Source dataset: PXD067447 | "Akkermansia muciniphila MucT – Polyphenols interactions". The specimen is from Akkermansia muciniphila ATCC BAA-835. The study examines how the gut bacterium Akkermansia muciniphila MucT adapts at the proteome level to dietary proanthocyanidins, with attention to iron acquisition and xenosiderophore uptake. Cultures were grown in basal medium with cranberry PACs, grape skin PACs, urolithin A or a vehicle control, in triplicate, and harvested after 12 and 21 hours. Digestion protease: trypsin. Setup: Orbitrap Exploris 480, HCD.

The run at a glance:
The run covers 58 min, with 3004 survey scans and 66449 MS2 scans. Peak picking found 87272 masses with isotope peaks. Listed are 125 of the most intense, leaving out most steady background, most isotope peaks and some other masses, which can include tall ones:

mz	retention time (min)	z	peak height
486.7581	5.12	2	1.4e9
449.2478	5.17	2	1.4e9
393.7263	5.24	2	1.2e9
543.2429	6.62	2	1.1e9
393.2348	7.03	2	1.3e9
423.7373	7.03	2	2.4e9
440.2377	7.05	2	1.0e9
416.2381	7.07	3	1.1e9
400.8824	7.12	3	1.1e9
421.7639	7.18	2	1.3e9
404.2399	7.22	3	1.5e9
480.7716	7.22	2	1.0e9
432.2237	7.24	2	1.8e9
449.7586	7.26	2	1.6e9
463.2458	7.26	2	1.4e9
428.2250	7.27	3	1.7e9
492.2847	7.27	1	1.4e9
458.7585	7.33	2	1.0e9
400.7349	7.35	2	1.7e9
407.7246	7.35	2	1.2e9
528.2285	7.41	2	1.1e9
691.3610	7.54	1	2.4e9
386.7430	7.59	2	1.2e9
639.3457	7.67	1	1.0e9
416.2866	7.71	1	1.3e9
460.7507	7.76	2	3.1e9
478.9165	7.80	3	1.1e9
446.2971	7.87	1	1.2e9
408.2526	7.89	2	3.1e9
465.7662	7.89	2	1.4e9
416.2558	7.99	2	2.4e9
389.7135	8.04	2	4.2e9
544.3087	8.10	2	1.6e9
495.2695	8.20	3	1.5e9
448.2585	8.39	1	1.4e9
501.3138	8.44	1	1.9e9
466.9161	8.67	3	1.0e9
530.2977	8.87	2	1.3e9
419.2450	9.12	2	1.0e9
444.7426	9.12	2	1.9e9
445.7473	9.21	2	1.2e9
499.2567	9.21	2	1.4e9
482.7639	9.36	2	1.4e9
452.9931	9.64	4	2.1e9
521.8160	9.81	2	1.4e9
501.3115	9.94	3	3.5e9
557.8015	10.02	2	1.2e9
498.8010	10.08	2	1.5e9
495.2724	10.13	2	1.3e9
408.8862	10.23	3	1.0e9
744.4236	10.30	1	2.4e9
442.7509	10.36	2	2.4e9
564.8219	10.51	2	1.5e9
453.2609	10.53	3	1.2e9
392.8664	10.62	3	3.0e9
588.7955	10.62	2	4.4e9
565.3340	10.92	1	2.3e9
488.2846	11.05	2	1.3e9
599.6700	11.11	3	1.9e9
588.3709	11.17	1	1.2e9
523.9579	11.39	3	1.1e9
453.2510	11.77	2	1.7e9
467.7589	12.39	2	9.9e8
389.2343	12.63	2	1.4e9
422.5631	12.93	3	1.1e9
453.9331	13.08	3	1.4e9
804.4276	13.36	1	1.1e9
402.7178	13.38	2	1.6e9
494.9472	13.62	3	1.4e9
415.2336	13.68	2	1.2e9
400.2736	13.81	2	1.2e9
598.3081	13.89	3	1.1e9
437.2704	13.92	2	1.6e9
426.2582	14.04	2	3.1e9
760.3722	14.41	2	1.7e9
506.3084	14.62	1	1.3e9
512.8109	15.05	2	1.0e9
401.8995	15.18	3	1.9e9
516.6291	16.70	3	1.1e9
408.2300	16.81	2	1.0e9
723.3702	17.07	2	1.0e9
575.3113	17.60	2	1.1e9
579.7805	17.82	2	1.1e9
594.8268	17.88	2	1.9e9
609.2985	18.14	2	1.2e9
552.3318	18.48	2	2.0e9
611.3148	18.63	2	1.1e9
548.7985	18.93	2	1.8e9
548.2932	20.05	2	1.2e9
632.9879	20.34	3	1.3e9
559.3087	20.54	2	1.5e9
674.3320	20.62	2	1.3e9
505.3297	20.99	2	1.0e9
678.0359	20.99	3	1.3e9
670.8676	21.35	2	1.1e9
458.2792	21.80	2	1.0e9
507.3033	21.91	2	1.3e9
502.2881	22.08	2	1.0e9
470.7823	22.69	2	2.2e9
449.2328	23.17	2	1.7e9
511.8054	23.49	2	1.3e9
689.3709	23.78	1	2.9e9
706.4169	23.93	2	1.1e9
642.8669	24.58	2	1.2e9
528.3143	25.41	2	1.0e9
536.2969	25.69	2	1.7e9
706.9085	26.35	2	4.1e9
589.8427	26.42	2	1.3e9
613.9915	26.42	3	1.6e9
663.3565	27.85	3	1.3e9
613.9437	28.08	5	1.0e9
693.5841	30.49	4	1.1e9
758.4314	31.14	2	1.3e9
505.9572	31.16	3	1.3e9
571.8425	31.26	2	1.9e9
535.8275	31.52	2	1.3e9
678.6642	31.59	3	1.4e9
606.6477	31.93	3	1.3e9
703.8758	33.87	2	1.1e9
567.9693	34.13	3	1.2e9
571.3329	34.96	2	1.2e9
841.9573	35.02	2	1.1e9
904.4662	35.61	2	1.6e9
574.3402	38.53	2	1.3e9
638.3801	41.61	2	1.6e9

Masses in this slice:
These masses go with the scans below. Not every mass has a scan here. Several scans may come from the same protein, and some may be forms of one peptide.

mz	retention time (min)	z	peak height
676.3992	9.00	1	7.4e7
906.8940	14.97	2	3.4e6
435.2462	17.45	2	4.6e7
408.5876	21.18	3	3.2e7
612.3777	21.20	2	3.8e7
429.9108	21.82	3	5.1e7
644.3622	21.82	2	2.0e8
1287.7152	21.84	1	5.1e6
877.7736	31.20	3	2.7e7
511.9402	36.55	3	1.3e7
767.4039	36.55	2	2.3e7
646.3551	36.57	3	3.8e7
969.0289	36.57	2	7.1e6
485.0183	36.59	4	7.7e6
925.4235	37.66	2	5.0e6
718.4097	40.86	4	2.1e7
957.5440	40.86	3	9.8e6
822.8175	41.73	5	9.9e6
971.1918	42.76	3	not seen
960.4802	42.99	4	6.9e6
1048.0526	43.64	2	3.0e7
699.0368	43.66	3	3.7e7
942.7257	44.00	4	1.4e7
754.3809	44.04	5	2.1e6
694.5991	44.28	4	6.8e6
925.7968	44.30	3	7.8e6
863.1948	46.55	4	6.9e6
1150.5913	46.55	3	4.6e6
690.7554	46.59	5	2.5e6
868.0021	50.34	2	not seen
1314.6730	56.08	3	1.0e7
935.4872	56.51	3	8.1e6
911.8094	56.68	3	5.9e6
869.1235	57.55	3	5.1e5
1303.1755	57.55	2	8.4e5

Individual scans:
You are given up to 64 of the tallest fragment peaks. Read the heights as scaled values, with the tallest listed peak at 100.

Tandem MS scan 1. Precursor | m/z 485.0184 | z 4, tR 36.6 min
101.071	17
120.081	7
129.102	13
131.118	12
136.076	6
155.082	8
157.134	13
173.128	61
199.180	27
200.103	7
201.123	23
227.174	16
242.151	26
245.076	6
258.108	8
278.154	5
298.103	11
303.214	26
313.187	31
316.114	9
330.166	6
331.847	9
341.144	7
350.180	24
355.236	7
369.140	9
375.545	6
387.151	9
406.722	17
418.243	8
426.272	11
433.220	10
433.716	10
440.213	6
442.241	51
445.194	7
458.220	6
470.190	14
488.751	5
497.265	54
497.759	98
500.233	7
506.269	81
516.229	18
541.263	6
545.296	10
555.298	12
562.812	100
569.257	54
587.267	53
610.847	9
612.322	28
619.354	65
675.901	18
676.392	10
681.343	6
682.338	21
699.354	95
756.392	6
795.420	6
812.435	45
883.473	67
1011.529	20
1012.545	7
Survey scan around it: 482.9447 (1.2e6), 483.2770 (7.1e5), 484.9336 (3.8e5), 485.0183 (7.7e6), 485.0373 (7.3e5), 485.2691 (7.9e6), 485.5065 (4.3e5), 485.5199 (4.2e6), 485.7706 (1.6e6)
Annotation: y2 (303.214), y3 (418.243), y4 (555.298), y4++ (278.154), y5 (612.322), y6 (699.354), y6++ (350.180), y7 (812.435), y7++ (406.722), y8 (883.473), y8++ (442.241), y9 (1011.529), y9++ (506.269), y10++ (562.812), y10+++ (375.545), y11++ (619.354), y12++ (675.901), b2 (201.123), b3 (330.166), b4 (445.194), b5 (516.229), b6 (587.267), y1-H2O (129.102), y6-H2O (681.343), y9-H2O++ (497.265), y9-NH3++ (497.759), y11-NH3++ (610.847), b6-H2O (569.257), b7-H2O (682.338), b8-H2O (795.420), a2 (173.128), int(IL-CO) (199.180), int(QA) (200.103), int(IL) (227.174), int(LQ) (242.151), int(ED) (245.076), int(DAA) (258.108), int(EDA-H2O) (298.103), int(LQA) (313.187), int(EDA) (316.114), int(LLQ) (355.236), int(EDAA) (387.151), int(LLQA) (426.272), immonium Q (101.071)
First choice: TVEDAAILLQAISGHDRK (99%)
Protein: Glutamyl-tRNA(Gln) amidotransferase subunit A (gatA, B2UMP4)

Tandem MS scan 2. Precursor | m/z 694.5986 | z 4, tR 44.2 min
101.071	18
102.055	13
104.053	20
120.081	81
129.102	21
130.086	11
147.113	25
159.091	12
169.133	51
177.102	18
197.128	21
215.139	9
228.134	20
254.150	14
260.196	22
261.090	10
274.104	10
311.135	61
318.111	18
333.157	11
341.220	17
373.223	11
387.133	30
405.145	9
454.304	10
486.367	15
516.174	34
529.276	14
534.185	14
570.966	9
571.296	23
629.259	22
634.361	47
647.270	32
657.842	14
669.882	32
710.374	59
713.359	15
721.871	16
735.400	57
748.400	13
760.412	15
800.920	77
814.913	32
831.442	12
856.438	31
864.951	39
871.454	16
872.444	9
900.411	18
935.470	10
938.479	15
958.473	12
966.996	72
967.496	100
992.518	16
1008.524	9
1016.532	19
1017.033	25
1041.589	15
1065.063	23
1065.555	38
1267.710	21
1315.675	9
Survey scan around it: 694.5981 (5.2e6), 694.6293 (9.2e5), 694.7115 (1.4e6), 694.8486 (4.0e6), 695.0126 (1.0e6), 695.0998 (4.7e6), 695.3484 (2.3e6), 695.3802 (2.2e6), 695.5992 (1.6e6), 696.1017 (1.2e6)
Annotation: y1 (147.113), y2 (260.196), y4 (486.367), y10 (1267.710), y10++ (634.361), y11++ (669.882), y12++ (735.400), y13++ (800.920), y14++ (864.951), y15++ (938.479), y16++ (966.996), y17++ (1016.532), y18++ (1065.063), y18+++ (710.374), b3 (274.104), b4 (405.145), b5 (534.185), b6 (647.270), b9 (900.411), y1-H2O (129.102), y1-NH3 (130.086), y14-NH3++ (856.438), y16-NH3++ (958.473), b4-H2O (387.133), b5-H2O (516.174), b6-H2O (629.259), a1 (102.055), int(PV-CO) (169.133), int(PV) (197.128), int(PVG) (254.150), int(ME) (261.090), int(GME) (318.111), int(GFQ) (333.157), int(PVGFQ) (529.276), immonium Q (101.071), immonium M (104.053), immonium F (120.081), y16++ isotope (967.496), y17++ isotope (1017.033)
First choice: ESGMELPVGFQMMAPHFREDLLLK (99%)
Protein: Glutamyl-tRNA(Gln) amidotransferase subunit A (gatA, B2UMP4)
Probable second peptide in the scan: AGVLLWQGESPLAWVDGKR [z=3] - b3 (228.134), b4 (341.220), b5 (454.304), y6 (760.412), y7 (831.442), y9 (1041.589)

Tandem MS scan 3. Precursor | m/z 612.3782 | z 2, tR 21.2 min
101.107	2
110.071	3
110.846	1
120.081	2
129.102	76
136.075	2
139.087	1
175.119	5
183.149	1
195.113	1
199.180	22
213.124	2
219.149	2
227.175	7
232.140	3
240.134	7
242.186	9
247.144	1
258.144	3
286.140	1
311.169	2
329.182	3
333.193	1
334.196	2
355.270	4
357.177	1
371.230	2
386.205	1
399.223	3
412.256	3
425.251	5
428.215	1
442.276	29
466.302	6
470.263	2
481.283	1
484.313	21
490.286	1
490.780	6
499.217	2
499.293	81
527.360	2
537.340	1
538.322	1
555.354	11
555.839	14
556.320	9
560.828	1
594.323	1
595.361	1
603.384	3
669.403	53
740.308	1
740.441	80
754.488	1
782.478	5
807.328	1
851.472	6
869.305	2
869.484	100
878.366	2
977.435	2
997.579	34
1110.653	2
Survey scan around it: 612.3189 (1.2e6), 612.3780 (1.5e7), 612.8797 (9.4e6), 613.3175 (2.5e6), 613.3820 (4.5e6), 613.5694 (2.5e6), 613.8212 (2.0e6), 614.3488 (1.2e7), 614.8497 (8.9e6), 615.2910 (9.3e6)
Annotation: y1 (175.119), y2 (232.140), y4 (442.276), y8 (740.441), y9 (869.484), y10 (997.579), y10++ (499.293), y11 (1110.653), y11++ (555.839), b2 (227.175), b3 (355.270), b4 (484.313), b5 (555.354), b8 (782.478), y4-NH3 (425.251), y6-NH3 (595.361), y9-H2O (851.472), y10-H2O++ (490.286), y10-NH3++ (490.780), b4-H2O (466.302), b5-H2O (537.340), b5-NH3 (538.322), a2 (199.180), int(KE-H2O) (240.134), int(LK) (242.186), int(KE) (258.144), int(KEA-H2O) (311.169), int(KEA) (329.182), int(LKE) (371.230), int(KEAG) (386.205), immonium K (101.107)
First choice: LLKEAGGIPLGR (99%)
Protein: Glutamyl-tRNA(Gln) amidotransferase subunit A (gatA, B2UMP4)

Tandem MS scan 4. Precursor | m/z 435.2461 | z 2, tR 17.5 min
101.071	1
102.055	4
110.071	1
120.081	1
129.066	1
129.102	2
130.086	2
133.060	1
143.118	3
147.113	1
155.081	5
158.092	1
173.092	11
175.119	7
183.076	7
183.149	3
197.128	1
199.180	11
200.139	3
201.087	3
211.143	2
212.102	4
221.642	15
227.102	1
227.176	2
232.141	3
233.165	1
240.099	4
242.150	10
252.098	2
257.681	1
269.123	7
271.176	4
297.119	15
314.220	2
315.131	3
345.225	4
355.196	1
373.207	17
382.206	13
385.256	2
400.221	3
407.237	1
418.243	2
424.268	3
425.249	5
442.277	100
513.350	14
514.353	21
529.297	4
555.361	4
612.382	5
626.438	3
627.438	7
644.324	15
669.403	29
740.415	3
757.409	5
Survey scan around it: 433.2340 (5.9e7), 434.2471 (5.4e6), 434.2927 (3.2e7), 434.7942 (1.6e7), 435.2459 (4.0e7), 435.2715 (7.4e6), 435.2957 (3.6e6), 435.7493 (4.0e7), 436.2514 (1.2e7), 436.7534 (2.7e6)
Against scan 3, the neutral mass is about 354.26 Da lighter. The peaks in common include that scan's y1, y2 and y4. Moved by the same mass: scan 3's b5 to 201.087 (b2 here).
Annotation: y1 (175.119), y2 (232.141), y3 (345.225), y4 (442.277), y4++ (221.642), y5 (555.361), y6 (612.382), y7 (669.403), b2 (201.087), b4 (315.131), y1-NH3 (158.092), y4-H2O (424.268), y4-NH3 (425.249), b2-H2O (183.076), b3-H2O (240.099), b4-H2O (297.119), a1 (102.055), a2 (173.092), int(AG-CO) (101.071), int(AG) (129.066), int(IP-CO) (183.149), int(IP) (211.143)
First choice: EAGGIPLGR (99%)
Protein: Glutamyl-tRNA(Gln) amidotransferase subunit A (gatA, B2UMP4)
Probable second peptide in the scan: LLDGVPEK [z=2] - y1 (147.113), b2 (227.176), y3 (373.207), y5 (529.297), y6 (644.324), y7 (757.409)

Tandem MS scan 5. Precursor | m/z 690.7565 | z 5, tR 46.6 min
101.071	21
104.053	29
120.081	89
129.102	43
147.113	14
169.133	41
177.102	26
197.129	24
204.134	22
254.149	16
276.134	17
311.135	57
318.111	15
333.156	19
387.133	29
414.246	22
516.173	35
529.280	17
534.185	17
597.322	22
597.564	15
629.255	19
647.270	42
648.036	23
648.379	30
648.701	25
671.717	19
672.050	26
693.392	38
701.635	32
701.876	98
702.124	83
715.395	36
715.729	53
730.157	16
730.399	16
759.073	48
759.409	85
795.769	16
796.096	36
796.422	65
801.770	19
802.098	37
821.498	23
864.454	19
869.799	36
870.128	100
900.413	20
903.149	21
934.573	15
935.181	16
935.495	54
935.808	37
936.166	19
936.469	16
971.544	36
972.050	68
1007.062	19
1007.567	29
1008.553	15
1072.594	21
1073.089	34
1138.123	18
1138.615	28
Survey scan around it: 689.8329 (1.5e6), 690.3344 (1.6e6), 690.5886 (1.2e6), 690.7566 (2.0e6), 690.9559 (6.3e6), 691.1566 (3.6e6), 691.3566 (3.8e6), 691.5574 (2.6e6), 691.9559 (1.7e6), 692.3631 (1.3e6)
Relative to scan 2, the neutral mass is about 674.38 Da heavier. Recurring here: scan 2's b5, b6, b9 and y1. Moved by the same mass, divided by the ion's charge: scan 2's y2 to 934.573 (y9 here), y10++ to 971.544 (y17++ here), y11++ to 1007.062 (y18++ here), y12++ to 1072.594 (y19++ here), y13++ to 1138.123 (y20++ here).
Annotation: y1 (147.113), y2 (204.134), y7 (693.392), y8 (821.498), y9 (934.573), y17++ (971.544), y17+++ (648.036), y18++ (1007.062), y18+++ (671.717), y19++ (1072.594), y19+++ (715.395), y20++ (1138.123), y20+++ (759.073), y21+++ (801.770), y23+++ (869.799), y25+++ (935.181), b5 (534.185), b6 (647.270), b9 (900.413), y1-H2O (129.102), b4-H2O (387.133), b5-H2O (516.173), b6-H2O (629.255), int(PVG) (254.149), int(GFA) (276.134), int(GME) (318.111), int(GFQ) (333.156), int(PVGFQ) (529.280), immonium Q (101.071), immonium M (104.053), immonium F (120.081), y18+++ isotope (672.050), y19+++ isotope (715.729), y20+++ isotope (759.409), y21+++ isotope (802.098), y23+++ isotope (870.128), y17++ isotope (972.050), y18++ isotope (1007.567), y19++ isotope (1073.089), y20++ isotope (1138.615)
First choice: ESGMELPVGFQMMAPHFREDLLLKTGFALGK (90%)
Protein: Glutamyl-tRNA(Gln) amidotransferase subunit A (gatA, B2UMP4)

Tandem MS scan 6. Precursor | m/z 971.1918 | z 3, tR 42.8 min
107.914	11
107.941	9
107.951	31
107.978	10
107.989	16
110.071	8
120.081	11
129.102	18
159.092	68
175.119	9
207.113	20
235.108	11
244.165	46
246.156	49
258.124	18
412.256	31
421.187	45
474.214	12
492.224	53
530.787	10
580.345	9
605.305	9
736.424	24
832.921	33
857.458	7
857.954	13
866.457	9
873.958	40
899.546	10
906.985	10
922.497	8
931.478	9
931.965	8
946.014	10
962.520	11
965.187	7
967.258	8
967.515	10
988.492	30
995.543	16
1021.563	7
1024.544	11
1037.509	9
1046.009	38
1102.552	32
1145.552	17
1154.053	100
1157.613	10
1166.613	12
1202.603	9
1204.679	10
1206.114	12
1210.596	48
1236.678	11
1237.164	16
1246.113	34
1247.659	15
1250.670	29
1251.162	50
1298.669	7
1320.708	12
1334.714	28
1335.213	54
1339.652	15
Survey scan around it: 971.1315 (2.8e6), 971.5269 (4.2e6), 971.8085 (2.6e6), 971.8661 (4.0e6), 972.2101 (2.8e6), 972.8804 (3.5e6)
Annotation: y2 (244.165), y4 (412.256), y6 (580.345), y10 (922.497), y11 (1021.563), b15++ (832.921), b17++ (946.014), b18++ (995.543), b22++ (1166.613), b24++ (1250.670), b26++ (1334.714), y1-H2O (129.102), b22-H2O++ (1157.613), prec-H2O+++ (965.187), immonium F (120.081), b24++ isotope (1251.162), b26++ isotope (1335.213)
First choice: SLVARDFAEAFSRVDIIVGPTSPAPAPK (60%)
Protein: Glutamyl-tRNA(Gln) amidotransferase subunit A (gatA, B2UMP4), if the peptide is right

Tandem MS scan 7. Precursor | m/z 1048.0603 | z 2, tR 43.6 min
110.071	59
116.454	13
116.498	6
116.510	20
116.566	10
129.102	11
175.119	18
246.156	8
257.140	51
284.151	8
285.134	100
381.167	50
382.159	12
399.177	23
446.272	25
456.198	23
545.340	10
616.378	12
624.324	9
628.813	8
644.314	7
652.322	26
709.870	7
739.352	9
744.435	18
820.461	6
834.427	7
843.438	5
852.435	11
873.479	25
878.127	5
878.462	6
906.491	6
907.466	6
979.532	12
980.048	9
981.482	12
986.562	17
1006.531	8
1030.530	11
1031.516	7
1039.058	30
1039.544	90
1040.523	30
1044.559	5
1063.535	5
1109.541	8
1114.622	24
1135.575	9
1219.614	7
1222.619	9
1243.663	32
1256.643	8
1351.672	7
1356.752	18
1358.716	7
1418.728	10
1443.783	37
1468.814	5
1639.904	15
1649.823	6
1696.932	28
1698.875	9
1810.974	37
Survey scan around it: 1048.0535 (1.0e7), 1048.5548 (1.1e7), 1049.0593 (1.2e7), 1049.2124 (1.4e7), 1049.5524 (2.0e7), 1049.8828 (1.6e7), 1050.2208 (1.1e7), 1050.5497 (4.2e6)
Annotation: y1 (175.119), y2 (246.156), y4 (446.272), y5 (545.340), y6 (616.378), y7 (744.435), y8 (873.479), y9 (986.562), y10 (1114.622), y11 (1243.663), y12 (1356.752), y13 (1443.783), y15 (1639.904), y15++ (820.461), y16 (1696.932), y17 (1810.974), b2 (285.134), b3 (399.177), b4 (456.198), b6 (652.322), b7 (739.352), b8 (852.435), b9 (981.482), b10 (1109.541), b11 (1222.619), b12 (1351.672), b15 (1649.823), b3-H2O (381.167), b8-H2O (834.427), a2 (257.140), a6 (624.324), prec-NH3++ (1039.544), immonium H (110.071)
First choice: HFNGPVSLEQIEQAVSLAR (90%)
Protein: Nitroreductase (Amuc_2097, B2UPM8)

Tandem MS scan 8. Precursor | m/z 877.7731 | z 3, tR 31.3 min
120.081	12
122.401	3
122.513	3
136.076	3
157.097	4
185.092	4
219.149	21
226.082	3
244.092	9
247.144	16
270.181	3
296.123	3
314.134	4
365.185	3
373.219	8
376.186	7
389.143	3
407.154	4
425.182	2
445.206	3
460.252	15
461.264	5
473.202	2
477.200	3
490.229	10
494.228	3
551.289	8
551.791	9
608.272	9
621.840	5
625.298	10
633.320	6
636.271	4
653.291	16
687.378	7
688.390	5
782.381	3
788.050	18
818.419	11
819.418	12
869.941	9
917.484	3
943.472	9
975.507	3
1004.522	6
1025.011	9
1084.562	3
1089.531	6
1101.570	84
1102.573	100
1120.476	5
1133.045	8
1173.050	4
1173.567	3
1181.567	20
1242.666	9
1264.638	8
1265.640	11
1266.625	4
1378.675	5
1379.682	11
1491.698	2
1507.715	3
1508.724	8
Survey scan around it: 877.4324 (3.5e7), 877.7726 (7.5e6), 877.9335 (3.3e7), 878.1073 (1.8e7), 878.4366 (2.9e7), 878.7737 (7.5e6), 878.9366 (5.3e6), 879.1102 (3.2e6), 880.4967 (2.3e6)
Annotation: y4 (461.264), y6 (688.390), y9 (975.507), y12 (1242.666), y12++ (621.840), y16++ (819.418), y17++ (869.941), y18++ (943.472), y19++ (1025.011), y20++ (1089.531), y21++ (1133.045), y22++ (1181.567), y22+++ (788.050), y24++ (1266.625), b2 (157.097), b3 (270.181), y22-NH3++ (1173.050), int(PSE-H2O) (296.123), int(PSE) (314.134), int(PSEY) (477.200), immonium F (120.081), immonium Y (136.076)
First choice: VGIPSEYFTSGNHPGISEAVQNTVK (99%)
Protein: Glutamyl-tRNA(Gln) amidotransferase subunit A (gatA, B2UMP4)
Probable second peptide in the scan: FVENYPSVMNISPTR [z=2] - b2 (247.144), y3 (373.219), b3 (376.186), y4 (460.252), b4 (490.229), b5 (653.291), y6 (687.378), y7 (818.419), y8 (917.484), y9 (1004.522), y10 (1101.570), y11 (1264.638), y12 (1378.675), y13 (1507.715)

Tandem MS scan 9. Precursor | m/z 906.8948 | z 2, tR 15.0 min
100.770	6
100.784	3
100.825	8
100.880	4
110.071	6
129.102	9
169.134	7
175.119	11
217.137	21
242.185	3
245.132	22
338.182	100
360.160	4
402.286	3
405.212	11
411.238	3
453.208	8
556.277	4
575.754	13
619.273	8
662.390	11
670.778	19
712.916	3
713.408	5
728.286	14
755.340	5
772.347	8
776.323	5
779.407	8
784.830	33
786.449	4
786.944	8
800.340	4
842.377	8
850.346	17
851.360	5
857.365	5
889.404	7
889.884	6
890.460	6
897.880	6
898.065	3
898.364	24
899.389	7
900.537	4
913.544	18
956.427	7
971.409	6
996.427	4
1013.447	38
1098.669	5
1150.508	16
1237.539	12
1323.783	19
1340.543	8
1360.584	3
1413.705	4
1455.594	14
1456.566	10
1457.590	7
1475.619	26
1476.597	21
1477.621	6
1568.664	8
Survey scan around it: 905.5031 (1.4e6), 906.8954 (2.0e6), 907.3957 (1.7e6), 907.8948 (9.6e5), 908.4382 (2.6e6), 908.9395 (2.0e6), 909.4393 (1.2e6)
Annotation: y1 (175.119), y2 (338.182), y3 (453.208), y6 (842.377), y7 (956.427), y8 (1013.447), y9 (1150.508), y9++ (575.754), y10 (1237.539), y10++ (619.273), y11 (1340.543), y11++ (670.778), y12 (1455.594), y12++ (728.286), y13 (1568.664), y13++ (784.830), y14++ (850.346), b2 (245.132), b7 (800.340), b8 (857.365), b9 (971.409), b12 (1360.584), b13 (1475.619), y8-NH3 (996.427), y13-NH3++ (776.323), b13-H2O (1457.590), a2 (217.137), a7 (772.347), prec-H2O++ (897.880), int(MID) (360.160), immonium H (110.071)
First choice: IMIDCSHGNSC(+71.04)KDYR (70%)
Protein: Phospho-2-dehydro-3-deoxyheptonate aldolase (Amuc_0744, B2UQ45), if the peptide is right

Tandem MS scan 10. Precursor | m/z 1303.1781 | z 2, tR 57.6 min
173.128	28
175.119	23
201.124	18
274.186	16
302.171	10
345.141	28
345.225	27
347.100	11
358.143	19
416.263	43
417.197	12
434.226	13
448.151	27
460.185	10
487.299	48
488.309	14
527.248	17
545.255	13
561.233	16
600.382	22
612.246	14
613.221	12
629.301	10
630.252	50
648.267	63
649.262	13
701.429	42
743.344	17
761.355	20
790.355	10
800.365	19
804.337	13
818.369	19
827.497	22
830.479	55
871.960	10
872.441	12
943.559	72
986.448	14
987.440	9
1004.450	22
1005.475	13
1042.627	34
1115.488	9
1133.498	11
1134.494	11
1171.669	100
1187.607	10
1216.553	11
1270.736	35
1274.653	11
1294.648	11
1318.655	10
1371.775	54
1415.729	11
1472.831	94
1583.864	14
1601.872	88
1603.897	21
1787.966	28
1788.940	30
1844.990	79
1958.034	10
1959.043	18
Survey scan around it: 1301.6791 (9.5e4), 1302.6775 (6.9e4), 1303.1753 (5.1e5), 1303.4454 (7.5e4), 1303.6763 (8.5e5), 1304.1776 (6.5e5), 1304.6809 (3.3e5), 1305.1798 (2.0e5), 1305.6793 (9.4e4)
Annotation: y1 (175.119), y2 (274.186), y3 (345.225), y4 (416.263), y5 (487.299), y6 (600.382), y7 (701.429), y8 (830.479), y9 (943.559), y10 (1042.627), y11 (1171.669), y12 (1270.736), y13 (1371.775), y14 (1472.831), y15 (1601.872), y16 (1787.966), y17 (1844.990), y18 (1958.034), b2 (201.124), b3 (302.171), b4 (417.197), b5 (545.255), b6 (648.267), b7 (761.355), b8 (818.369), b9 (1004.450), b10 (1133.498), y15-H2O (1583.864), b5-H2O (527.248), b6-H2O (630.252), b7-H2O (743.344), b8-H2O (800.365), b9-H2O (986.448), b10-H2O (1115.488), a2 (173.128), prec-NH3++ (1294.648), int(TDQ) (345.141), int(DQC) (347.100), int(TDQC) (448.151), int(DQCI) (460.185), b10 isotope (1134.494), y18 isotope (1959.043)
First choice: SITDQCIGWETTVEVLETLAAAVR (90%)
Protein: Phospho-2-dehydro-3-deoxyheptonate aldolase (Amuc_0744, B2UQ45)

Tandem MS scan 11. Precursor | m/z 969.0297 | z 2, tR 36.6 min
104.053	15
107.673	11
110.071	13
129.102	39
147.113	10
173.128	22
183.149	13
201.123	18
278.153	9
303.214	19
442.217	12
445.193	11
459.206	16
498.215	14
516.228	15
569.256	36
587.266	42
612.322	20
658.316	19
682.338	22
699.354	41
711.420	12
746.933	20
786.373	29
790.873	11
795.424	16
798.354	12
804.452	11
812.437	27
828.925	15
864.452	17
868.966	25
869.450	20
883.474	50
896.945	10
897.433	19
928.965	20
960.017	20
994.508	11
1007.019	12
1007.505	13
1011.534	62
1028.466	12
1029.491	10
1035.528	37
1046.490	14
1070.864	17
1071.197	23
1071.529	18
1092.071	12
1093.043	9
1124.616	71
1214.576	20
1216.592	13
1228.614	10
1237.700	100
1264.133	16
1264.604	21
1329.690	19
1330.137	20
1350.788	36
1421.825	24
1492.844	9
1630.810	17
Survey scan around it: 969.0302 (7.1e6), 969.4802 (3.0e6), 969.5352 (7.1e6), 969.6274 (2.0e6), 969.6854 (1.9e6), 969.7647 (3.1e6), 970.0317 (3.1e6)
Same neutral mass as scan 1, in a different charge state and at about the same time. Shared peaks include that scan's b5, b6, y2, y5, y6, y7, y8 and y9.
Annotation: y1 (147.113), y2 (303.214), y5 (612.322), y6 (699.354), y7 (812.437), y8 (883.474), y9 (1011.534), y10 (1124.616), y11 (1237.700), y12 (1350.788), y13 (1421.825), y13++ (711.420), y14++ (746.933), y15++ (804.452), y16++ (868.966), b2 (201.123), b4 (445.193), b5 (516.228), b6 (587.266), y1-H2O (129.102), y9-NH3 (994.508), b5-H2O (498.215), b6-H2O (569.256), b7-H2O (682.338), b8-H2O (795.424), a2 (173.128), prec-H2O++ (960.017), immonium H (110.071)
First choice: TVEDAAILLQAISGHDRK (99%)
Protein: Glutamyl-tRNA(Gln) amidotransferase subunit A (gatA, B2UMP4)

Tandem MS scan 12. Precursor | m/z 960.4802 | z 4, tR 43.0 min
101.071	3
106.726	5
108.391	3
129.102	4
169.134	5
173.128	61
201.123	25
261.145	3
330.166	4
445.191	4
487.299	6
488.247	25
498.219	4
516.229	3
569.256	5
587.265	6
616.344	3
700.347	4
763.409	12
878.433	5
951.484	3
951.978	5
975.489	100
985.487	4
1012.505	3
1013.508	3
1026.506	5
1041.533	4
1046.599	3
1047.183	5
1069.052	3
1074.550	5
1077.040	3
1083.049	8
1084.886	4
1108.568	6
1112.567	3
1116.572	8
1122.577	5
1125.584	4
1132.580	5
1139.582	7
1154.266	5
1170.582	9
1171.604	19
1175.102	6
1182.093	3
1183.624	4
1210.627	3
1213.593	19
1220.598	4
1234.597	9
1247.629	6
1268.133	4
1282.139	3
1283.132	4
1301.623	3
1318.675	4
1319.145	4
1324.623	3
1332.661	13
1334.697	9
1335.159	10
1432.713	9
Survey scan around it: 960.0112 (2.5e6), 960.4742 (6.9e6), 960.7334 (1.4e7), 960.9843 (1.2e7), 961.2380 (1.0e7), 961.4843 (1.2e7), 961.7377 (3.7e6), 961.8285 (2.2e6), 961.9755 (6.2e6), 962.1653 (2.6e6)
Annotation: y5 (487.299), y6 (616.344), y7 (763.409), y8 (878.433), y9 (975.489), y9++ (488.247), y10 (1074.550), y11 (1171.604), y29+++ (1047.183), y30+++ (1084.886), y31+++ (1108.568), y33+++ (1170.582), y34+++ (1213.593), b2 (201.123), b3 (330.166), b4 (445.191), b5 (516.229), b6 (587.265), b7 (700.347), b24++ (1247.629), b27++ (1432.713), b5-H2O (498.219), b6-H2O (569.256), b23-NH3++ (1182.093), a2 (173.128), immonium Q (101.071)
First choice: TVEDAAILLQAISGHDRKDSTSANC(+71.04)PVPDFEAALGR (35%)
Protein: Glutamyl-tRNA(Gln) amidotransferase subunit A (gatA, B2UMP4), if the peptide is right

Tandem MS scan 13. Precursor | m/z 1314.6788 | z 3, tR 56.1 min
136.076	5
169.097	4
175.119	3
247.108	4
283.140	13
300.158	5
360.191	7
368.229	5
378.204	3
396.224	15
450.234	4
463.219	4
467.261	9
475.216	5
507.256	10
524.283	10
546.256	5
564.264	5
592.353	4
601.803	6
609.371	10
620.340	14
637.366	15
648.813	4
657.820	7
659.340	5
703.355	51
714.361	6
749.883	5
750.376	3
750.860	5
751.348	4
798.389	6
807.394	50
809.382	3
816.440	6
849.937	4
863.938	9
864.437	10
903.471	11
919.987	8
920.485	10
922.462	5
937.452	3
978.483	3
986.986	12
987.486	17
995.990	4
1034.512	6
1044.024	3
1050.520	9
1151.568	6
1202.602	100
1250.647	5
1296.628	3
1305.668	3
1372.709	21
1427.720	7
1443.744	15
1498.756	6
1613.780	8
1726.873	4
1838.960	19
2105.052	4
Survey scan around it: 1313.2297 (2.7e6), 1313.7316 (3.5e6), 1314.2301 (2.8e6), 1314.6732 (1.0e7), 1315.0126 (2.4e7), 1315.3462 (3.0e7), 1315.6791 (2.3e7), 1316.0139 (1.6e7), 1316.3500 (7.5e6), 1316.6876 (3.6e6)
Annotation: y1 (175.119), y6 (703.355), y7 (816.440), y8 (903.471), y9 (1034.512), y11 (1202.602), y11++ (601.803), y13 (1372.709), y14 (1443.744), y18 (1838.960), y18++ (919.987), b8 (809.382), b9 (922.462), b10 (1050.520), b11 (1151.568), b12++ (657.820), b13 (1427.720), b13++ (714.361), b14 (1498.756), b14++ (749.883), b15 (1613.780), b15++ (807.394), b16 (1726.873), b16++ (863.938), b18++ (995.990), b12-H2O (1296.628), b12-H2O++ (648.813), b15-H2O++ (798.389), b18-H2O++ (986.986), b18-NH3++ (987.486), b19-NH3++ (1044.024), b25-NH3++ (1305.668), int(PA) (169.097), int(PAN) (283.140), int(ALD) (300.158), int(TYL-H2O) (360.191), int(TYL) (378.204), int(IPAN) (396.224), int(YLAD) (463.219), int(PANLA) (467.261), int(PANLAG) (524.283), immonium Y (136.076), b16++ isotope (864.437), y18++ isotope (920.485)
First choice: IGDSALDHLQTYLADIYTIPANLAGLPAMSIPC(+71.04)GTVR (70%)
Protein: Glutamyl-tRNA(Gln) amidotransferase subunit A (gatA, B2UMP4), if the peptide is right

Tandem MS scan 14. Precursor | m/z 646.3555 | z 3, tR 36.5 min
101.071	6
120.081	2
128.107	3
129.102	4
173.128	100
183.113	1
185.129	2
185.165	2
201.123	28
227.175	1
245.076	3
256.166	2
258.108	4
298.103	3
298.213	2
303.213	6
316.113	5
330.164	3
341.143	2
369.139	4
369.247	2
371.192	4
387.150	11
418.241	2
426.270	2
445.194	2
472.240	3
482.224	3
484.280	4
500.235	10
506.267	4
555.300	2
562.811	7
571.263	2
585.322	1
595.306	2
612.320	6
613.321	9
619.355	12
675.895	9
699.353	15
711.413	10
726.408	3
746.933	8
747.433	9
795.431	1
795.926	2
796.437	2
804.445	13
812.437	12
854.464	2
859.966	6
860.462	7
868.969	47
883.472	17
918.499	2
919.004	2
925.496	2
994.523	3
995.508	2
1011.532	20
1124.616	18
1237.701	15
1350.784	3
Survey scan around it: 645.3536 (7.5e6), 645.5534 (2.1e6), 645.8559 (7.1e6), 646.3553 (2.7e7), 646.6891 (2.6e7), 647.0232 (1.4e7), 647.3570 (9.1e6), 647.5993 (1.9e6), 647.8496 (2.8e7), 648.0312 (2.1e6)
The same neutral mass as scan 1, in a different charge state and at about the same time. Recurring here: scan 1's y6, y7, y8, y9, y9++, y10++, y11++ and y12++.
Annotation: y2 (303.213), y3 (418.241), y4 (555.300), y5 (612.320), y6 (699.353), y7 (812.437), y8 (883.472), y9 (1011.532), y9++ (506.267), y10 (1124.616), y10++ (562.811), y11 (1237.701), y11++ (619.355), y12 (1350.784), y12++ (675.895), y13++ (711.413), y14++ (746.933), y15++ (804.445), y16++ (868.969), y17++ (918.499), b2 (201.123), b3 (330.164), b4 (445.194), y1-H2O (129.102), y15-NH3++ (795.926), y16-H2O++ (859.966), y16-NH3++ (860.462), b2-H2O (183.113), b8-H2O (795.431), a2 (173.128), int(AI) (185.129), int(IL) (227.175), int(ED) (245.076), int(AAI) (256.166), int(DAA) (258.108), int(EDA-H2O) (298.103), int(AIL) (298.213), int(EDA) (316.113), int(AAIL) (369.247), int(DAAI) (371.192), int(EDAA) (387.150), int(LLQA) (426.270), immonium Q (101.071), y14++ isotope (747.433), y17++ isotope (919.004)
First choice: TVEDAAILLQAISGHDRK (99%)
Protein: Glutamyl-tRNA(Gln) amidotransferase subunit A (gatA, B2UMP4)

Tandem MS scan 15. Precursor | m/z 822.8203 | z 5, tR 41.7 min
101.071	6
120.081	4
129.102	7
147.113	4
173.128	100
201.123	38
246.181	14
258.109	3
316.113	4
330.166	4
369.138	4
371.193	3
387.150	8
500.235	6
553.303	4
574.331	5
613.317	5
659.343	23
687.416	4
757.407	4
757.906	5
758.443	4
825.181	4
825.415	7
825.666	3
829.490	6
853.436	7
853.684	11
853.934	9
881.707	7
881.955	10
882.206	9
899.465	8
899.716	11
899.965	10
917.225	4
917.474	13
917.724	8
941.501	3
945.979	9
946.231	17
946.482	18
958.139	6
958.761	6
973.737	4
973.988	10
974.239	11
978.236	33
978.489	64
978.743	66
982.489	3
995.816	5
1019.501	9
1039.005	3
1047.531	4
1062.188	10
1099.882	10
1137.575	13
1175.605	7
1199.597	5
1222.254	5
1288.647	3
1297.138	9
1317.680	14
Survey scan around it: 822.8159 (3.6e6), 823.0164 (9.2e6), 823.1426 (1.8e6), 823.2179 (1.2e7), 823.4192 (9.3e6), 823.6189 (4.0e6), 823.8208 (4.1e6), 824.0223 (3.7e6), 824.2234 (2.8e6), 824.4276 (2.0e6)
Relative to scan 1, this peptide measures about 2173.02 Da heavier. Recurring here: that scan's b2 and b3. Moved by the same mass, divided by the ion's charge: scan 1's y10+++ to 1099.882 (y31+++ here).
Annotation: y1 (147.113), y2 (246.181), y5 (574.331), y6 (687.416), y8 (829.490), y10++ (553.303), y12 (1317.680), y12++ (659.343), y14++ (757.407), y20++ (1039.005), y28+++ (995.816), y29+++ (1019.501), y30+++ (1062.188), y31+++ (1099.882), y32+++ (1137.575), b2 (201.123), b3 (330.166), y1-H2O (129.102), y9-NH3 (941.501), a2 (173.128), int(DAA) (258.109), int(EDA) (316.113), int(DAAI) (371.193), int(EDAA) (387.150), immonium Q (101.071), immonium F (120.081), y14++ isotope (757.906)
First choice: TVEDAAILLQAISGHDRKDSTSANCPVPDFEAALGRDVK (90%)
Protein: Glutamyl-tRNA(Gln) amidotransferase subunit A (gatA, B2UMP4)

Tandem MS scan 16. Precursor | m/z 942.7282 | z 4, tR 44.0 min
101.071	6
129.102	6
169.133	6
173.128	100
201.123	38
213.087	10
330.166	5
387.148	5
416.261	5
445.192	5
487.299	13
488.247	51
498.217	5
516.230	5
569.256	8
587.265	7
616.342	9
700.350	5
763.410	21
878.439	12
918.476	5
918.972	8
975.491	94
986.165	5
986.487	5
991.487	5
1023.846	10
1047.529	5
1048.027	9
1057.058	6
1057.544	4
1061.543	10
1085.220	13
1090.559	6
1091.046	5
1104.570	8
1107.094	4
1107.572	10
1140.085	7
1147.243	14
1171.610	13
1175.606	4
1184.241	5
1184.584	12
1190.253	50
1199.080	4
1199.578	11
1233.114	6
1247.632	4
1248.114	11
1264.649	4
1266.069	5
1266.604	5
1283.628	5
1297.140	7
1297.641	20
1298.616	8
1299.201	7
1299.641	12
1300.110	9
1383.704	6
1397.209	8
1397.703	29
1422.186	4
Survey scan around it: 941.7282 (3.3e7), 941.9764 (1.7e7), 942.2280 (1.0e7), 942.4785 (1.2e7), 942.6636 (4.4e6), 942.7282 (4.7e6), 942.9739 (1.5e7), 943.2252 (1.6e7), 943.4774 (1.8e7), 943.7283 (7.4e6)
Against scan 15, the neutral mass is about 342.18 Da lighter. Shared peaks include scan 15's b2 and b3. Moved by the same mass, divided by the ion's charge: that scan's y8 to 487.299 (y5 here), y12 to 975.491 (y9 here), y12++ to 488.247 (y9++ here).
Annotation: y4 (416.261), y5 (487.299), y6 (616.342), y7 (763.410), y8 (878.439), y9 (975.491), y9++ (488.247), y11 (1171.610), b2 (201.123), b3 (330.166), b4 (445.192), b5 (516.230), b6 (587.265), b7 (700.350), b24++ (1247.632), b5-H2O (498.217), b6-H2O (569.256), a2 (173.128), int(PD) (213.087), int(EDAA) (387.148), immonium Q (101.071)
First choice: TVEDAAILLQAISGHDRKDSTSANCPVPDFEAALGR (90%)
Protein: Glutamyl-tRNA(Gln) amidotransferase subunit A (gatA, B2UMP4)

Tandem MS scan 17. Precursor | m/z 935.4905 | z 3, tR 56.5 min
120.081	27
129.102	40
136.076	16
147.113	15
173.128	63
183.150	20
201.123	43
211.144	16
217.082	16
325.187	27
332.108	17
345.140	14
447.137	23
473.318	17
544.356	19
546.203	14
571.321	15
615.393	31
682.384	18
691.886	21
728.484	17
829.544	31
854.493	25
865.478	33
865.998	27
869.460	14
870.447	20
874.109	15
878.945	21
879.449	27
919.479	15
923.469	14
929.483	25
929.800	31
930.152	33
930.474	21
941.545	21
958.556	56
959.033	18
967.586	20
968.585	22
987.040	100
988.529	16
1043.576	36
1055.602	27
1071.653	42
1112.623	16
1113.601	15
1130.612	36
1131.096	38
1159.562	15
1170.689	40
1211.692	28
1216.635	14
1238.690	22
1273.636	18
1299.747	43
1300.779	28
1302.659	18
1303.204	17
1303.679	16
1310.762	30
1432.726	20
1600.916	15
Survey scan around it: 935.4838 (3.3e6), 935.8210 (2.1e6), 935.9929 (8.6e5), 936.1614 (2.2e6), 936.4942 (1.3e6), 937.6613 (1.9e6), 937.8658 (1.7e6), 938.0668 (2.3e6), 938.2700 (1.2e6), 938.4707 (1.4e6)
Annotation: y1 (147.113), y4 (473.318), y5 (544.356), y6 (615.393), y7 (728.484), y9 (958.556), y10 (1071.653), y12 (1299.747), y15 (1600.916), y16++ (865.478), y18++ (987.040), y19++ (1043.576), y20++ (1130.612), y23++ (1302.659), b2 (201.123), y1-H2O (129.102), y9-NH3 (941.545), a2 (173.128), prec-H2O+++ (929.483), prec-NH3+++ (929.800), int(TD) (217.082), int(TDQ) (345.140)
First choice: SITDQC(+71.04)IGWETTVEVLETLAAAVRK (75%)
Protein: Phospho-2-dehydro-3-deoxyheptonate aldolase (Amuc_0744, B2UQ45), if the peptide is right

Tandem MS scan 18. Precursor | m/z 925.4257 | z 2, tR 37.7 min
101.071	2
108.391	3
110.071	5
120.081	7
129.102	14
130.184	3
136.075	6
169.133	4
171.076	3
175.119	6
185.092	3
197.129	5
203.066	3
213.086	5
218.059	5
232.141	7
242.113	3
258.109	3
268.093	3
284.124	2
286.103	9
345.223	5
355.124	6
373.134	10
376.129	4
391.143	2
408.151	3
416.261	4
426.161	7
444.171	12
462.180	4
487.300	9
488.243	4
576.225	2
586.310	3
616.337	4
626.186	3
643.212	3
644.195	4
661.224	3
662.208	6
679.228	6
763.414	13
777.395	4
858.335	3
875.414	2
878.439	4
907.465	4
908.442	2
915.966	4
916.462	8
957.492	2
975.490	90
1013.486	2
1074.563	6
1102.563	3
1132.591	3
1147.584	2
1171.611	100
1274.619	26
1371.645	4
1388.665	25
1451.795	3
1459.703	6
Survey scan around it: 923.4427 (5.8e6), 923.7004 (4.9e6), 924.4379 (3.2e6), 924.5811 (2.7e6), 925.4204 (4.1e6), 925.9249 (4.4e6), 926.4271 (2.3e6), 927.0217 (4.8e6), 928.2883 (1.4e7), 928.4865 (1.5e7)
Relative to scan 16, the neutral mass is about 1918.05 Da lighter. Recurring here: scan 16's y4, y5, y6, y7, y8, y9, y9++ and y11.
Annotation: y1 (175.119), y2 (232.141), y3 (345.223), y4 (416.261), y5 (487.300), y6 (616.337), y7 (763.414), y8 (878.439), y9 (975.490), y9++ (488.243), y10 (1074.563), y11 (1171.611), y11++ (586.310), y12 (1274.619), y13 (1388.665), y14 (1459.703), b2 (203.066), b4 (391.143), b5 (462.180), b6 (576.225), b7 (679.228), y9-H2O (957.492), y13-NH3 (1371.645), b3-H2O (286.103), b4-H2O (373.134), b5-H2O (444.171), b7-H2O (661.224), b7-NH3 (662.208), b9-NH3 (858.335), int(PV-CO) (169.133), int(PD-CO) (185.092), int(PV) (197.129), int(PD) (213.086), int(NC) (218.059), int(SANC) (376.129), immonium F (120.081)
First choice: DSTSANCPVPDFEAALGR (99%)
Protein: Glutamyl-tRNA(Gln) amidotransferase subunit A (gatA, B2UMP4)

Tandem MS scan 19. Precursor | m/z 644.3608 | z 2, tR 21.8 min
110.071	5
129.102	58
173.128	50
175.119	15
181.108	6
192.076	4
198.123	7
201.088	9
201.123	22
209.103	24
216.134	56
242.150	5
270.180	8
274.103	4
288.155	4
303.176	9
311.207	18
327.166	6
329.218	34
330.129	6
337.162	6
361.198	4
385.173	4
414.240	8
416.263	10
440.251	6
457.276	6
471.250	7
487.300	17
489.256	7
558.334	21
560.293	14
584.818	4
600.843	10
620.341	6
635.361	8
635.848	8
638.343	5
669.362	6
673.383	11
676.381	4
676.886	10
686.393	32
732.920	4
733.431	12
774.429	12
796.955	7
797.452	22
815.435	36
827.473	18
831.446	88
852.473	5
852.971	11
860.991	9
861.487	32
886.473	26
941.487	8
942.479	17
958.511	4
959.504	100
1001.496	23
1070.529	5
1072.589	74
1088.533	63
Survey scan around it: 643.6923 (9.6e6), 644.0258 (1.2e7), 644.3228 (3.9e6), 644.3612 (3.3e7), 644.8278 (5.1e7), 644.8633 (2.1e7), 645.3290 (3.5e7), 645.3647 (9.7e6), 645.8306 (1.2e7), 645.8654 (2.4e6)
Annotation: y1 (175.119), y2 (361.198), y3 (489.256), y4 (560.293), y5 (673.383), y6 (774.429), y7 (831.446), y8 (959.504), y9 (1072.589), y10++ (600.843), b2 (216.134), b3 (329.218), b4 (457.276), y8-H2O (941.487), y8-NH3 (942.479), y8-H2O++ (471.250), b2-H2O (198.123), b3-H2O (311.207), b4-NH3 (440.251), prec-H2O++ (635.361), prec-NH3++ (635.848), int(IQ) (242.150)
First choice: SKIQGTLAQWR (99%)
Protein: Glutamyl-tRNA(Gln) amidotransferase subunit A (gatA, B2UMP4)
Probable second peptide in the scan: SLSDAEQAALQR [z=2] - b2 (201.123), b3 (288.155), y2 (303.176), y3 (416.263), y4 (487.300), y5 (558.334), y6 (686.393), y7 (815.435), y8 (886.473), y9 (1001.496), y10 (1088.533)

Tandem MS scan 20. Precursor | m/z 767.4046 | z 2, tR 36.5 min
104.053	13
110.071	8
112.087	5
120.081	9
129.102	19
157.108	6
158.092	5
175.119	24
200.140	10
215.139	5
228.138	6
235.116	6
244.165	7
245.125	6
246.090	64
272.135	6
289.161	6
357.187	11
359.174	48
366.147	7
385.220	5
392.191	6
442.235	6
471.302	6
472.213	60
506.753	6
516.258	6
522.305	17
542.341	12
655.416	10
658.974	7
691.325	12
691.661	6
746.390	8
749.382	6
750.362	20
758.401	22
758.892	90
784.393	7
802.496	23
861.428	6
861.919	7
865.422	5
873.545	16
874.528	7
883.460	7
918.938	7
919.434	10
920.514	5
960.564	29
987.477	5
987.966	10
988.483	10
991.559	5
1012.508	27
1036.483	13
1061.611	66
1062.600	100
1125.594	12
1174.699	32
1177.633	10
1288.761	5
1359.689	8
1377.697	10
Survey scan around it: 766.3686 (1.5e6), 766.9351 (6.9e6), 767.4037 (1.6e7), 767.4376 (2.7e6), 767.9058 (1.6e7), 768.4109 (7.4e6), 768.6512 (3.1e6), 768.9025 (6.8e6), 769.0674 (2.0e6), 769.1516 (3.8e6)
Annotation: y1 (175.119), y4 (522.305), y8 (920.514), y9 (991.559), y10 (1062.600), y11 (1177.633), y13 (1377.697), b3 (357.187), b4 (472.213), b8 (784.393), b9 (883.460), b9++ (442.235), b10 (1012.508), b10++ (506.753), b11 (1125.594), b13 (1359.689), y1-H2O (157.108), y1-NH3 (158.092), y2-NH3 (245.125), y3-NH3 (392.191), prec-H2O++ (758.401), prec-NH3++ (758.892), immonium R-NH3 (112.087), immonium F (120.081)
First choice: RAEDAAGLVELFSR (99%)
Protein: Glutamyl-tRNA(Gln) amidotransferase subunit A (gatA, B2UMP4)
Probable second peptide in the scan: MNIITSAFLAARPK [z=2] - y2 (244.165), b2 (246.090), b3 (359.174), y4 (471.302), y5 (542.341), y7 (802.496), y9 (960.564), y10 (1061.611), y11 (1174.699)

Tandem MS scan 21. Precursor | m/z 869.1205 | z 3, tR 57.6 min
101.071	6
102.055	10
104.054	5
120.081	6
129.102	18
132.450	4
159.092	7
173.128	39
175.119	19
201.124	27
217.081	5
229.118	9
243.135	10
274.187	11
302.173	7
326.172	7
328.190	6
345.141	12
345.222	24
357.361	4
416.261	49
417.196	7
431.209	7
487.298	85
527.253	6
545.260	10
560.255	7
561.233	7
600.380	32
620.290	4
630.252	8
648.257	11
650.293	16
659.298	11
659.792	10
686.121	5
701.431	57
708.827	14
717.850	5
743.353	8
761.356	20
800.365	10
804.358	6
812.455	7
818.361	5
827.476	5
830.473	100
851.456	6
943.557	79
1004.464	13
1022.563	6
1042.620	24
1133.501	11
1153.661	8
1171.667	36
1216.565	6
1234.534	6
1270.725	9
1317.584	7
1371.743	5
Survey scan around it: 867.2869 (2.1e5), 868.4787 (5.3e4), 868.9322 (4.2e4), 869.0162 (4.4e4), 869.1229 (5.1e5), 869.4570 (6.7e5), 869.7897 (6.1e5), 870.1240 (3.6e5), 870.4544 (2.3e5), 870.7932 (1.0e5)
The same neutral mass as scan 10, at another charge and at about the same time. The peaks in common include that scan's y5, y6, y7, y8, y9, y10, y11 and y12.
Annotation: y1 (175.119), y2 (274.187), y3 (345.222), y4 (416.261), y5 (487.298), y6 (600.380), y7 (701.431), y8 (830.473), y9 (943.557), y10 (1042.620), y11 (1171.667), y12 (1270.725), b2 (201.124), b3 (302.173), b4 (417.196), b5 (545.260), b6 (648.257), b7 (761.356), b8 (818.361), b9 (1004.464), b10 (1133.501), b11 (1234.534), y8-H2O (812.455), y11-H2O (1153.661), b5-H2O (527.253), b6-H2O (630.252), b7-H2O (743.353), b8-H2O (800.365), b12-H2O (1317.584), a2 (173.128), int(TD) (217.081), int(VE) (229.118), int(LE) (243.135), int(TDQ) (345.141), immonium Q (101.071), immonium E (102.055), immonium W (159.092)
First choice: SITDQCIGWETTVEVLETLAAAVR (90%)
Protein: Phospho-2-dehydro-3-deoxyheptonate aldolase (Amuc_0744, B2UQ45)

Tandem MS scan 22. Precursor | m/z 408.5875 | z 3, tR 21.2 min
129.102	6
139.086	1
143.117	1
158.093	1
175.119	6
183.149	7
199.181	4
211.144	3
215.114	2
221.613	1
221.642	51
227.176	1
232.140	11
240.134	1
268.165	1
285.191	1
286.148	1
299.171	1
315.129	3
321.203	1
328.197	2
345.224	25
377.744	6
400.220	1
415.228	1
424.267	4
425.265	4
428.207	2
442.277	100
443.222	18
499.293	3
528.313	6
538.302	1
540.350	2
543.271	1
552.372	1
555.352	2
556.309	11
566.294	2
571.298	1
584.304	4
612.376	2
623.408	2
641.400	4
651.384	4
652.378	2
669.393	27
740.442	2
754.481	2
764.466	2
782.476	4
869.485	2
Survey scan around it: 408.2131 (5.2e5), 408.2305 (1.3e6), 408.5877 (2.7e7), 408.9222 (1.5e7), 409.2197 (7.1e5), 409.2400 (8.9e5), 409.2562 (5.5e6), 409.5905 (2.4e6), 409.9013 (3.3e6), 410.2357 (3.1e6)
Same neutral mass as scan 3, at another charge and at about the same time. Recurring here: that scan's b5, b8, y1, y2, y4, y8, y9 and y10++.
Annotation: y1 (175.119), y2 (232.140), y3 (345.224), y4 (442.277), y4++ (221.642), y8 (740.442), y9 (869.485), y10++ (499.293), b2 (227.176), b5 (555.352), b6 (612.376), b7 (669.393), b8 (782.476), y1-NH3 (158.093), y2-NH3 (215.114), y3-NH3 (328.197), y4-H2O (424.267), b7-H2O (651.384), b8-H2O (764.466), a2 (199.181), a7 (641.400), a8 (754.481), int(IP-CO) (183.149), int(IP) (211.144), int(GIP) (268.165), int(AGGI) (299.171), int(EAGG) (315.129)
First choice: LLKEAGGIPLGR (99%)
Protein: Glutamyl-tRNA(Gln) amidotransferase subunit A (gatA, B2UMP4)

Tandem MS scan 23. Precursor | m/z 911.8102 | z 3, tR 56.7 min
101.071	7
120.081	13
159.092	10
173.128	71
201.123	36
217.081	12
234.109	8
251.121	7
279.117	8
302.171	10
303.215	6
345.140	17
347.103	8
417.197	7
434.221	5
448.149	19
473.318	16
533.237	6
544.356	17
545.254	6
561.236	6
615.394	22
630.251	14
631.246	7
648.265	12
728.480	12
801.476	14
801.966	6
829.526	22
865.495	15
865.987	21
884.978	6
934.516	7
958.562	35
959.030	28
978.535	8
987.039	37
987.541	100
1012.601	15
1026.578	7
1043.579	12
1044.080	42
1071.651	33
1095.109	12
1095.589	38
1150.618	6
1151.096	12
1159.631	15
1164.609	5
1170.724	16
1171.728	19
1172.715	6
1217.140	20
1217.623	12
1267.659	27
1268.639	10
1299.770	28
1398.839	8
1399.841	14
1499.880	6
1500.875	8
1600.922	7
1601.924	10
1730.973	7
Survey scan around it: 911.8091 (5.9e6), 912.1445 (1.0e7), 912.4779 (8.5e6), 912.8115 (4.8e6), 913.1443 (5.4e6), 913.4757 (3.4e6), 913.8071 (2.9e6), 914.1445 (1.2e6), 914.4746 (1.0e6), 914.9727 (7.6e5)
Compared with scan 10, this peptide measures about 128.07 Da heavier. Recurring here: scan 10's b2, b3, b4, b5 and b6. Moved by the same mass: that scan's y8 to 958.562 (y9 here), y9 to 1071.651 (y10 here), y14 to 1600.922 (y15 here).
Annotation: y2 (303.215), y4 (473.318), y5 (544.356), y6 (615.394), y7 (728.480), y8 (829.526), y9 (958.562), y10 (1071.651), y11 (1170.724), y12 (1299.770), y13 (1398.839), y14 (1499.880), y15 (1600.922), y16++ (865.495), y18++ (987.039), y19++ (1043.579), b2 (201.123), b3 (302.171), b4 (417.197), b5 (545.254), b6 (648.265), y18-NH3++ (978.535), b6-H2O (630.251), b6-NH3 (631.246), a2 (173.128), int(TD) (217.081), int(TDQ) (345.140), int(DQC) (347.103), int(TDQC) (448.149), immonium Q (101.071), immonium W (159.092), y11 isotope (1171.728), y14 isotope (1500.875), y15 isotope (1601.924)
First choice: SITDQCIGWETTVEVLETLAAAVRK (99%)
Protein: Phospho-2-dehydro-3-deoxyheptonate aldolase (Amuc_0744, B2UQ45)

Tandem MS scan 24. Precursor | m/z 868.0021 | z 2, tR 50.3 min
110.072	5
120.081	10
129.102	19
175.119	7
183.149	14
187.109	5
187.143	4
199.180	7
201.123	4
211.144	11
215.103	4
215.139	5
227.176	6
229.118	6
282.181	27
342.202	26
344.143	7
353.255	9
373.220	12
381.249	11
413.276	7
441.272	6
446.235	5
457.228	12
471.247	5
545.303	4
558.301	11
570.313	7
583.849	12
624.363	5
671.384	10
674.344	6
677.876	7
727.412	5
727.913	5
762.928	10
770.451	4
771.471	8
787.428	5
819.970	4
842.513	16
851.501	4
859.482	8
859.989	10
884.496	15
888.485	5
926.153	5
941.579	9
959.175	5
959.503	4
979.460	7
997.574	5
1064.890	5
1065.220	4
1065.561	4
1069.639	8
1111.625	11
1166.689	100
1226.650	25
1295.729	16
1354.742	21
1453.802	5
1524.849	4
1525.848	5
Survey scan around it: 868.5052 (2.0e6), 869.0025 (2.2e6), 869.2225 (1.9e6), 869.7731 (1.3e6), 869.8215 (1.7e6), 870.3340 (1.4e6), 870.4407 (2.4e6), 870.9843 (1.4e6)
Annotation: y1 (175.119), y3 (373.220), y5 (558.301), y6 (671.384), y7 (770.451), y8 (884.496), y9 (997.574), y10 (1111.625), y11 (1226.650), y12 (1354.742), y12++ (677.876), y13 (1453.802), y13++ (727.412), y14 (1524.849), y14++ (762.928), b2 (211.144), b3 (282.181), b4 (381.249), b8 (851.501), a2 (183.149), a4 (353.255), prec-NH3++ (859.482), y13++ isotope (727.913), prec-NH3++ isotope (859.989), y14 isotope (1525.848)
First choice: PIAVKDNINVLGQPTR (99%)
Protein: Glutamyl-tRNA(Gln) amidotransferase subunit A (gatA, B2UMP4)

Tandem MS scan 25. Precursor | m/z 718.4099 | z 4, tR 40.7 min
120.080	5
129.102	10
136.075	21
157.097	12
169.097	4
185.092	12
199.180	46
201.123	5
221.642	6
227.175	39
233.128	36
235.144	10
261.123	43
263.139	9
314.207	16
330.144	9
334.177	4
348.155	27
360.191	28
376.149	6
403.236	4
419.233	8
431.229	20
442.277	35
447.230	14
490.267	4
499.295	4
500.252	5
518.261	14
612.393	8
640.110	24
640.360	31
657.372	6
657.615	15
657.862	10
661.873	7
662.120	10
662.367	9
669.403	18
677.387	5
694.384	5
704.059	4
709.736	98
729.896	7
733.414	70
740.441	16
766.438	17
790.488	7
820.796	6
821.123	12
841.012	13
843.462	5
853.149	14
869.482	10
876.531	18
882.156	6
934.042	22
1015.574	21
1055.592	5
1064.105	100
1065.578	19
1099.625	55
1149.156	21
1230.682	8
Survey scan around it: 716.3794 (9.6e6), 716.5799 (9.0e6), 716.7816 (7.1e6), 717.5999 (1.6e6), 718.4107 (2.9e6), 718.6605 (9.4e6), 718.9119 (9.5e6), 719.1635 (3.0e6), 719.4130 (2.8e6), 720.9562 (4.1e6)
Relative to scan 3, this peptide measures about 1646.87 Da heavier. Shared peaks include scan 3's b2, y4, y8, y9 and y10++.
Annotation: y4 (442.277), y4++ (221.642), y6 (612.393), y7 (669.403), y8 (740.441), y9 (869.482), y10++ (499.295), y15++ (790.488), y16++ (841.012), y17++ (876.531), y18++ (934.042), y19++ (1015.574), y19+++ (677.387), y20++ (1064.105), y20+++ (709.736), y21++ (1099.625), y21+++ (733.414), y22++ (1149.156), y22+++ (766.438), y23++ (1230.682), y23+++ (820.796), y24+++ (853.149), y24++++ (640.110), y25+++ (882.156), b2 (227.175), b3 (314.207), y20-NH3++ (1055.592), a2 (199.180), int(SP-CO) (157.097), int(AP) (169.097), int(SP) (185.092), int(LS) (201.123), int(PY-CO) (233.128), int(YV-CO) (235.144), int(PY) (261.123), int(YV) (263.139), int(SPY-H2O) (330.144), int(YVA) (334.177), int(SPY) (348.155), int(PYV) (360.191), int(PYD) (376.149), int(PYVA) (431.229), immonium Y (136.075), y24++++ isotope (640.360)
First choice: LLSPYVAPYDATSIRLLKEAGGIPLGR (99%)
Protein: Glutamyl-tRNA(Gln) amidotransferase subunit A (gatA, B2UMP4)

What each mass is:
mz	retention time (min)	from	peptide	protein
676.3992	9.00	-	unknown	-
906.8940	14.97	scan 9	IMIDCSHGNSC(+71.04)KDYR (uncertain)	Phospho-2-dehydro-3-deoxyheptonate aldolase (B2UQ45), if the peptide is right
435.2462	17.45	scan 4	EAGGIPLGR	gatA
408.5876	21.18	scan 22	LLKEAGGIPLGR	gatA
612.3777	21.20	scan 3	LLKEAGGIPLGR	gatA
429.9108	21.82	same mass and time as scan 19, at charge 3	SKIQGTLAQWR	gatA
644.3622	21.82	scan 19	SKIQGTLAQWR	gatA
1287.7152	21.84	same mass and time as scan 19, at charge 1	SKIQGTLAQWR	gatA
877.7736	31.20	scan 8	VGIPSEYFTSGNHPGISEAVQNTVK	gatA
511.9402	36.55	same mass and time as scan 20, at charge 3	RAEDAAGLVELFSR	gatA
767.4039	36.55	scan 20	RAEDAAGLVELFSR	gatA
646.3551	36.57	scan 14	TVEDAAILLQAISGHDRK	gatA
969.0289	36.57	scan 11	TVEDAAILLQAISGHDRK	gatA
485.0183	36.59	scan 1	TVEDAAILLQAISGHDRK	gatA
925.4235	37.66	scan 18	DSTSANCPVPDFEAALGR	gatA
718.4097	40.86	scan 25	LLSPYVAPYDATSIRLLKEAGGIPLGR	gatA
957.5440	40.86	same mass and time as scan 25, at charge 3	LLSPYVAPYDATSIRLLKEAGGIPLGR	gatA
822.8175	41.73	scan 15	TVEDAAILLQAISGHDRKDSTSANCPVPDFEAALGRDVK	gatA
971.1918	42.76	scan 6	SLVARDFAEAFSRVDIIVGPTSPAPAPK (uncertain)	gatA, if the peptide is right
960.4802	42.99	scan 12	TVEDAAILLQAISGHDRKDSTSANC(+71.04)PVPDFEAALGR (only a guess)	gatA, if the peptide is right
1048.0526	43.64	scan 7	HFNGPVSLEQIEQAVSLAR	Nitroreductase (B2UPM8)
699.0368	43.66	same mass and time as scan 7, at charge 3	HFNGPVSLEQIEQAVSLAR	Nitroreductase (B2UPM8)
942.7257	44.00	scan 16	TVEDAAILLQAISGHDRKDSTSANCPVPDFEAALGR	gatA
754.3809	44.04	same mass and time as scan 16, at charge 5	TVEDAAILLQAISGHDRKDSTSANCPVPDFEAALGR	gatA
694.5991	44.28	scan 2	ESGMELPVGFQMMAPHFREDLLLK	gatA
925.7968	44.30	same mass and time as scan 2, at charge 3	ESGMELPVGFQMMAPHFREDLLLK	gatA
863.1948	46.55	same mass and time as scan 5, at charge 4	ESGMELPVGFQMMAPHFREDLLLKTGFALGK	gatA
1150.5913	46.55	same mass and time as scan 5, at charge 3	ESGMELPVGFQMMAPHFREDLLLKTGFALGK	gatA
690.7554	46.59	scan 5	ESGMELPVGFQMMAPHFREDLLLKTGFALGK	gatA
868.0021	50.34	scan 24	PIAVKDNINVLGQPTR	gatA
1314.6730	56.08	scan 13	IGDSALDHLQTYLADIYTIPANLAGLPAMSIPC(+71.04)GTVR (uncertain)	gatA, if the peptide is right
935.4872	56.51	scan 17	SITDQC(+71.04)IGWETTVEVLETLAAAVRK (uncertain)	Phospho-2-dehydro-3-deoxyheptonate aldolase (B2UQ45), if the peptide is right
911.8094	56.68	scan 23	SITDQCIGWETTVEVLETLAAAVRK	Phospho-2-dehydro-3-deoxyheptonate aldolase (B2UQ45)
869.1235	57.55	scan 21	SITDQCIGWETTVEVLETLAAAVR	Phospho-2-dehydro-3-deoxyheptonate aldolase (B2UQ45)
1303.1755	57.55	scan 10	SITDQCIGWETTVEVLETLAAAVR	Phospho-2-dehydro-3-deoxyheptonate aldolase (B2UQ45)

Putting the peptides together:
- Scans 1, 2, 3, 4, 5, 8, 11, 14, 15, 16, 18, 19, 20, 22, 24 and 25: 13 peptides of Glutamyl-tRNA(Gln) amidotransferase subunit A (gatA, B2UMP4). These scans cover residues 2-12, 67-82, 87-113, 211-249, 253-277, 324-337 and 440-470 of its 470 residues. Scans 6, 12 and 13 may belong here too.
- Scans 10, 21 and 23: 2 peptides of Phospho-2-dehydro-3-deoxyheptonate aldolase (Amuc_0744, B2UQ45). These scans cover residues 323-347 of its 355 residues. Scans 9 and 17 may belong here too.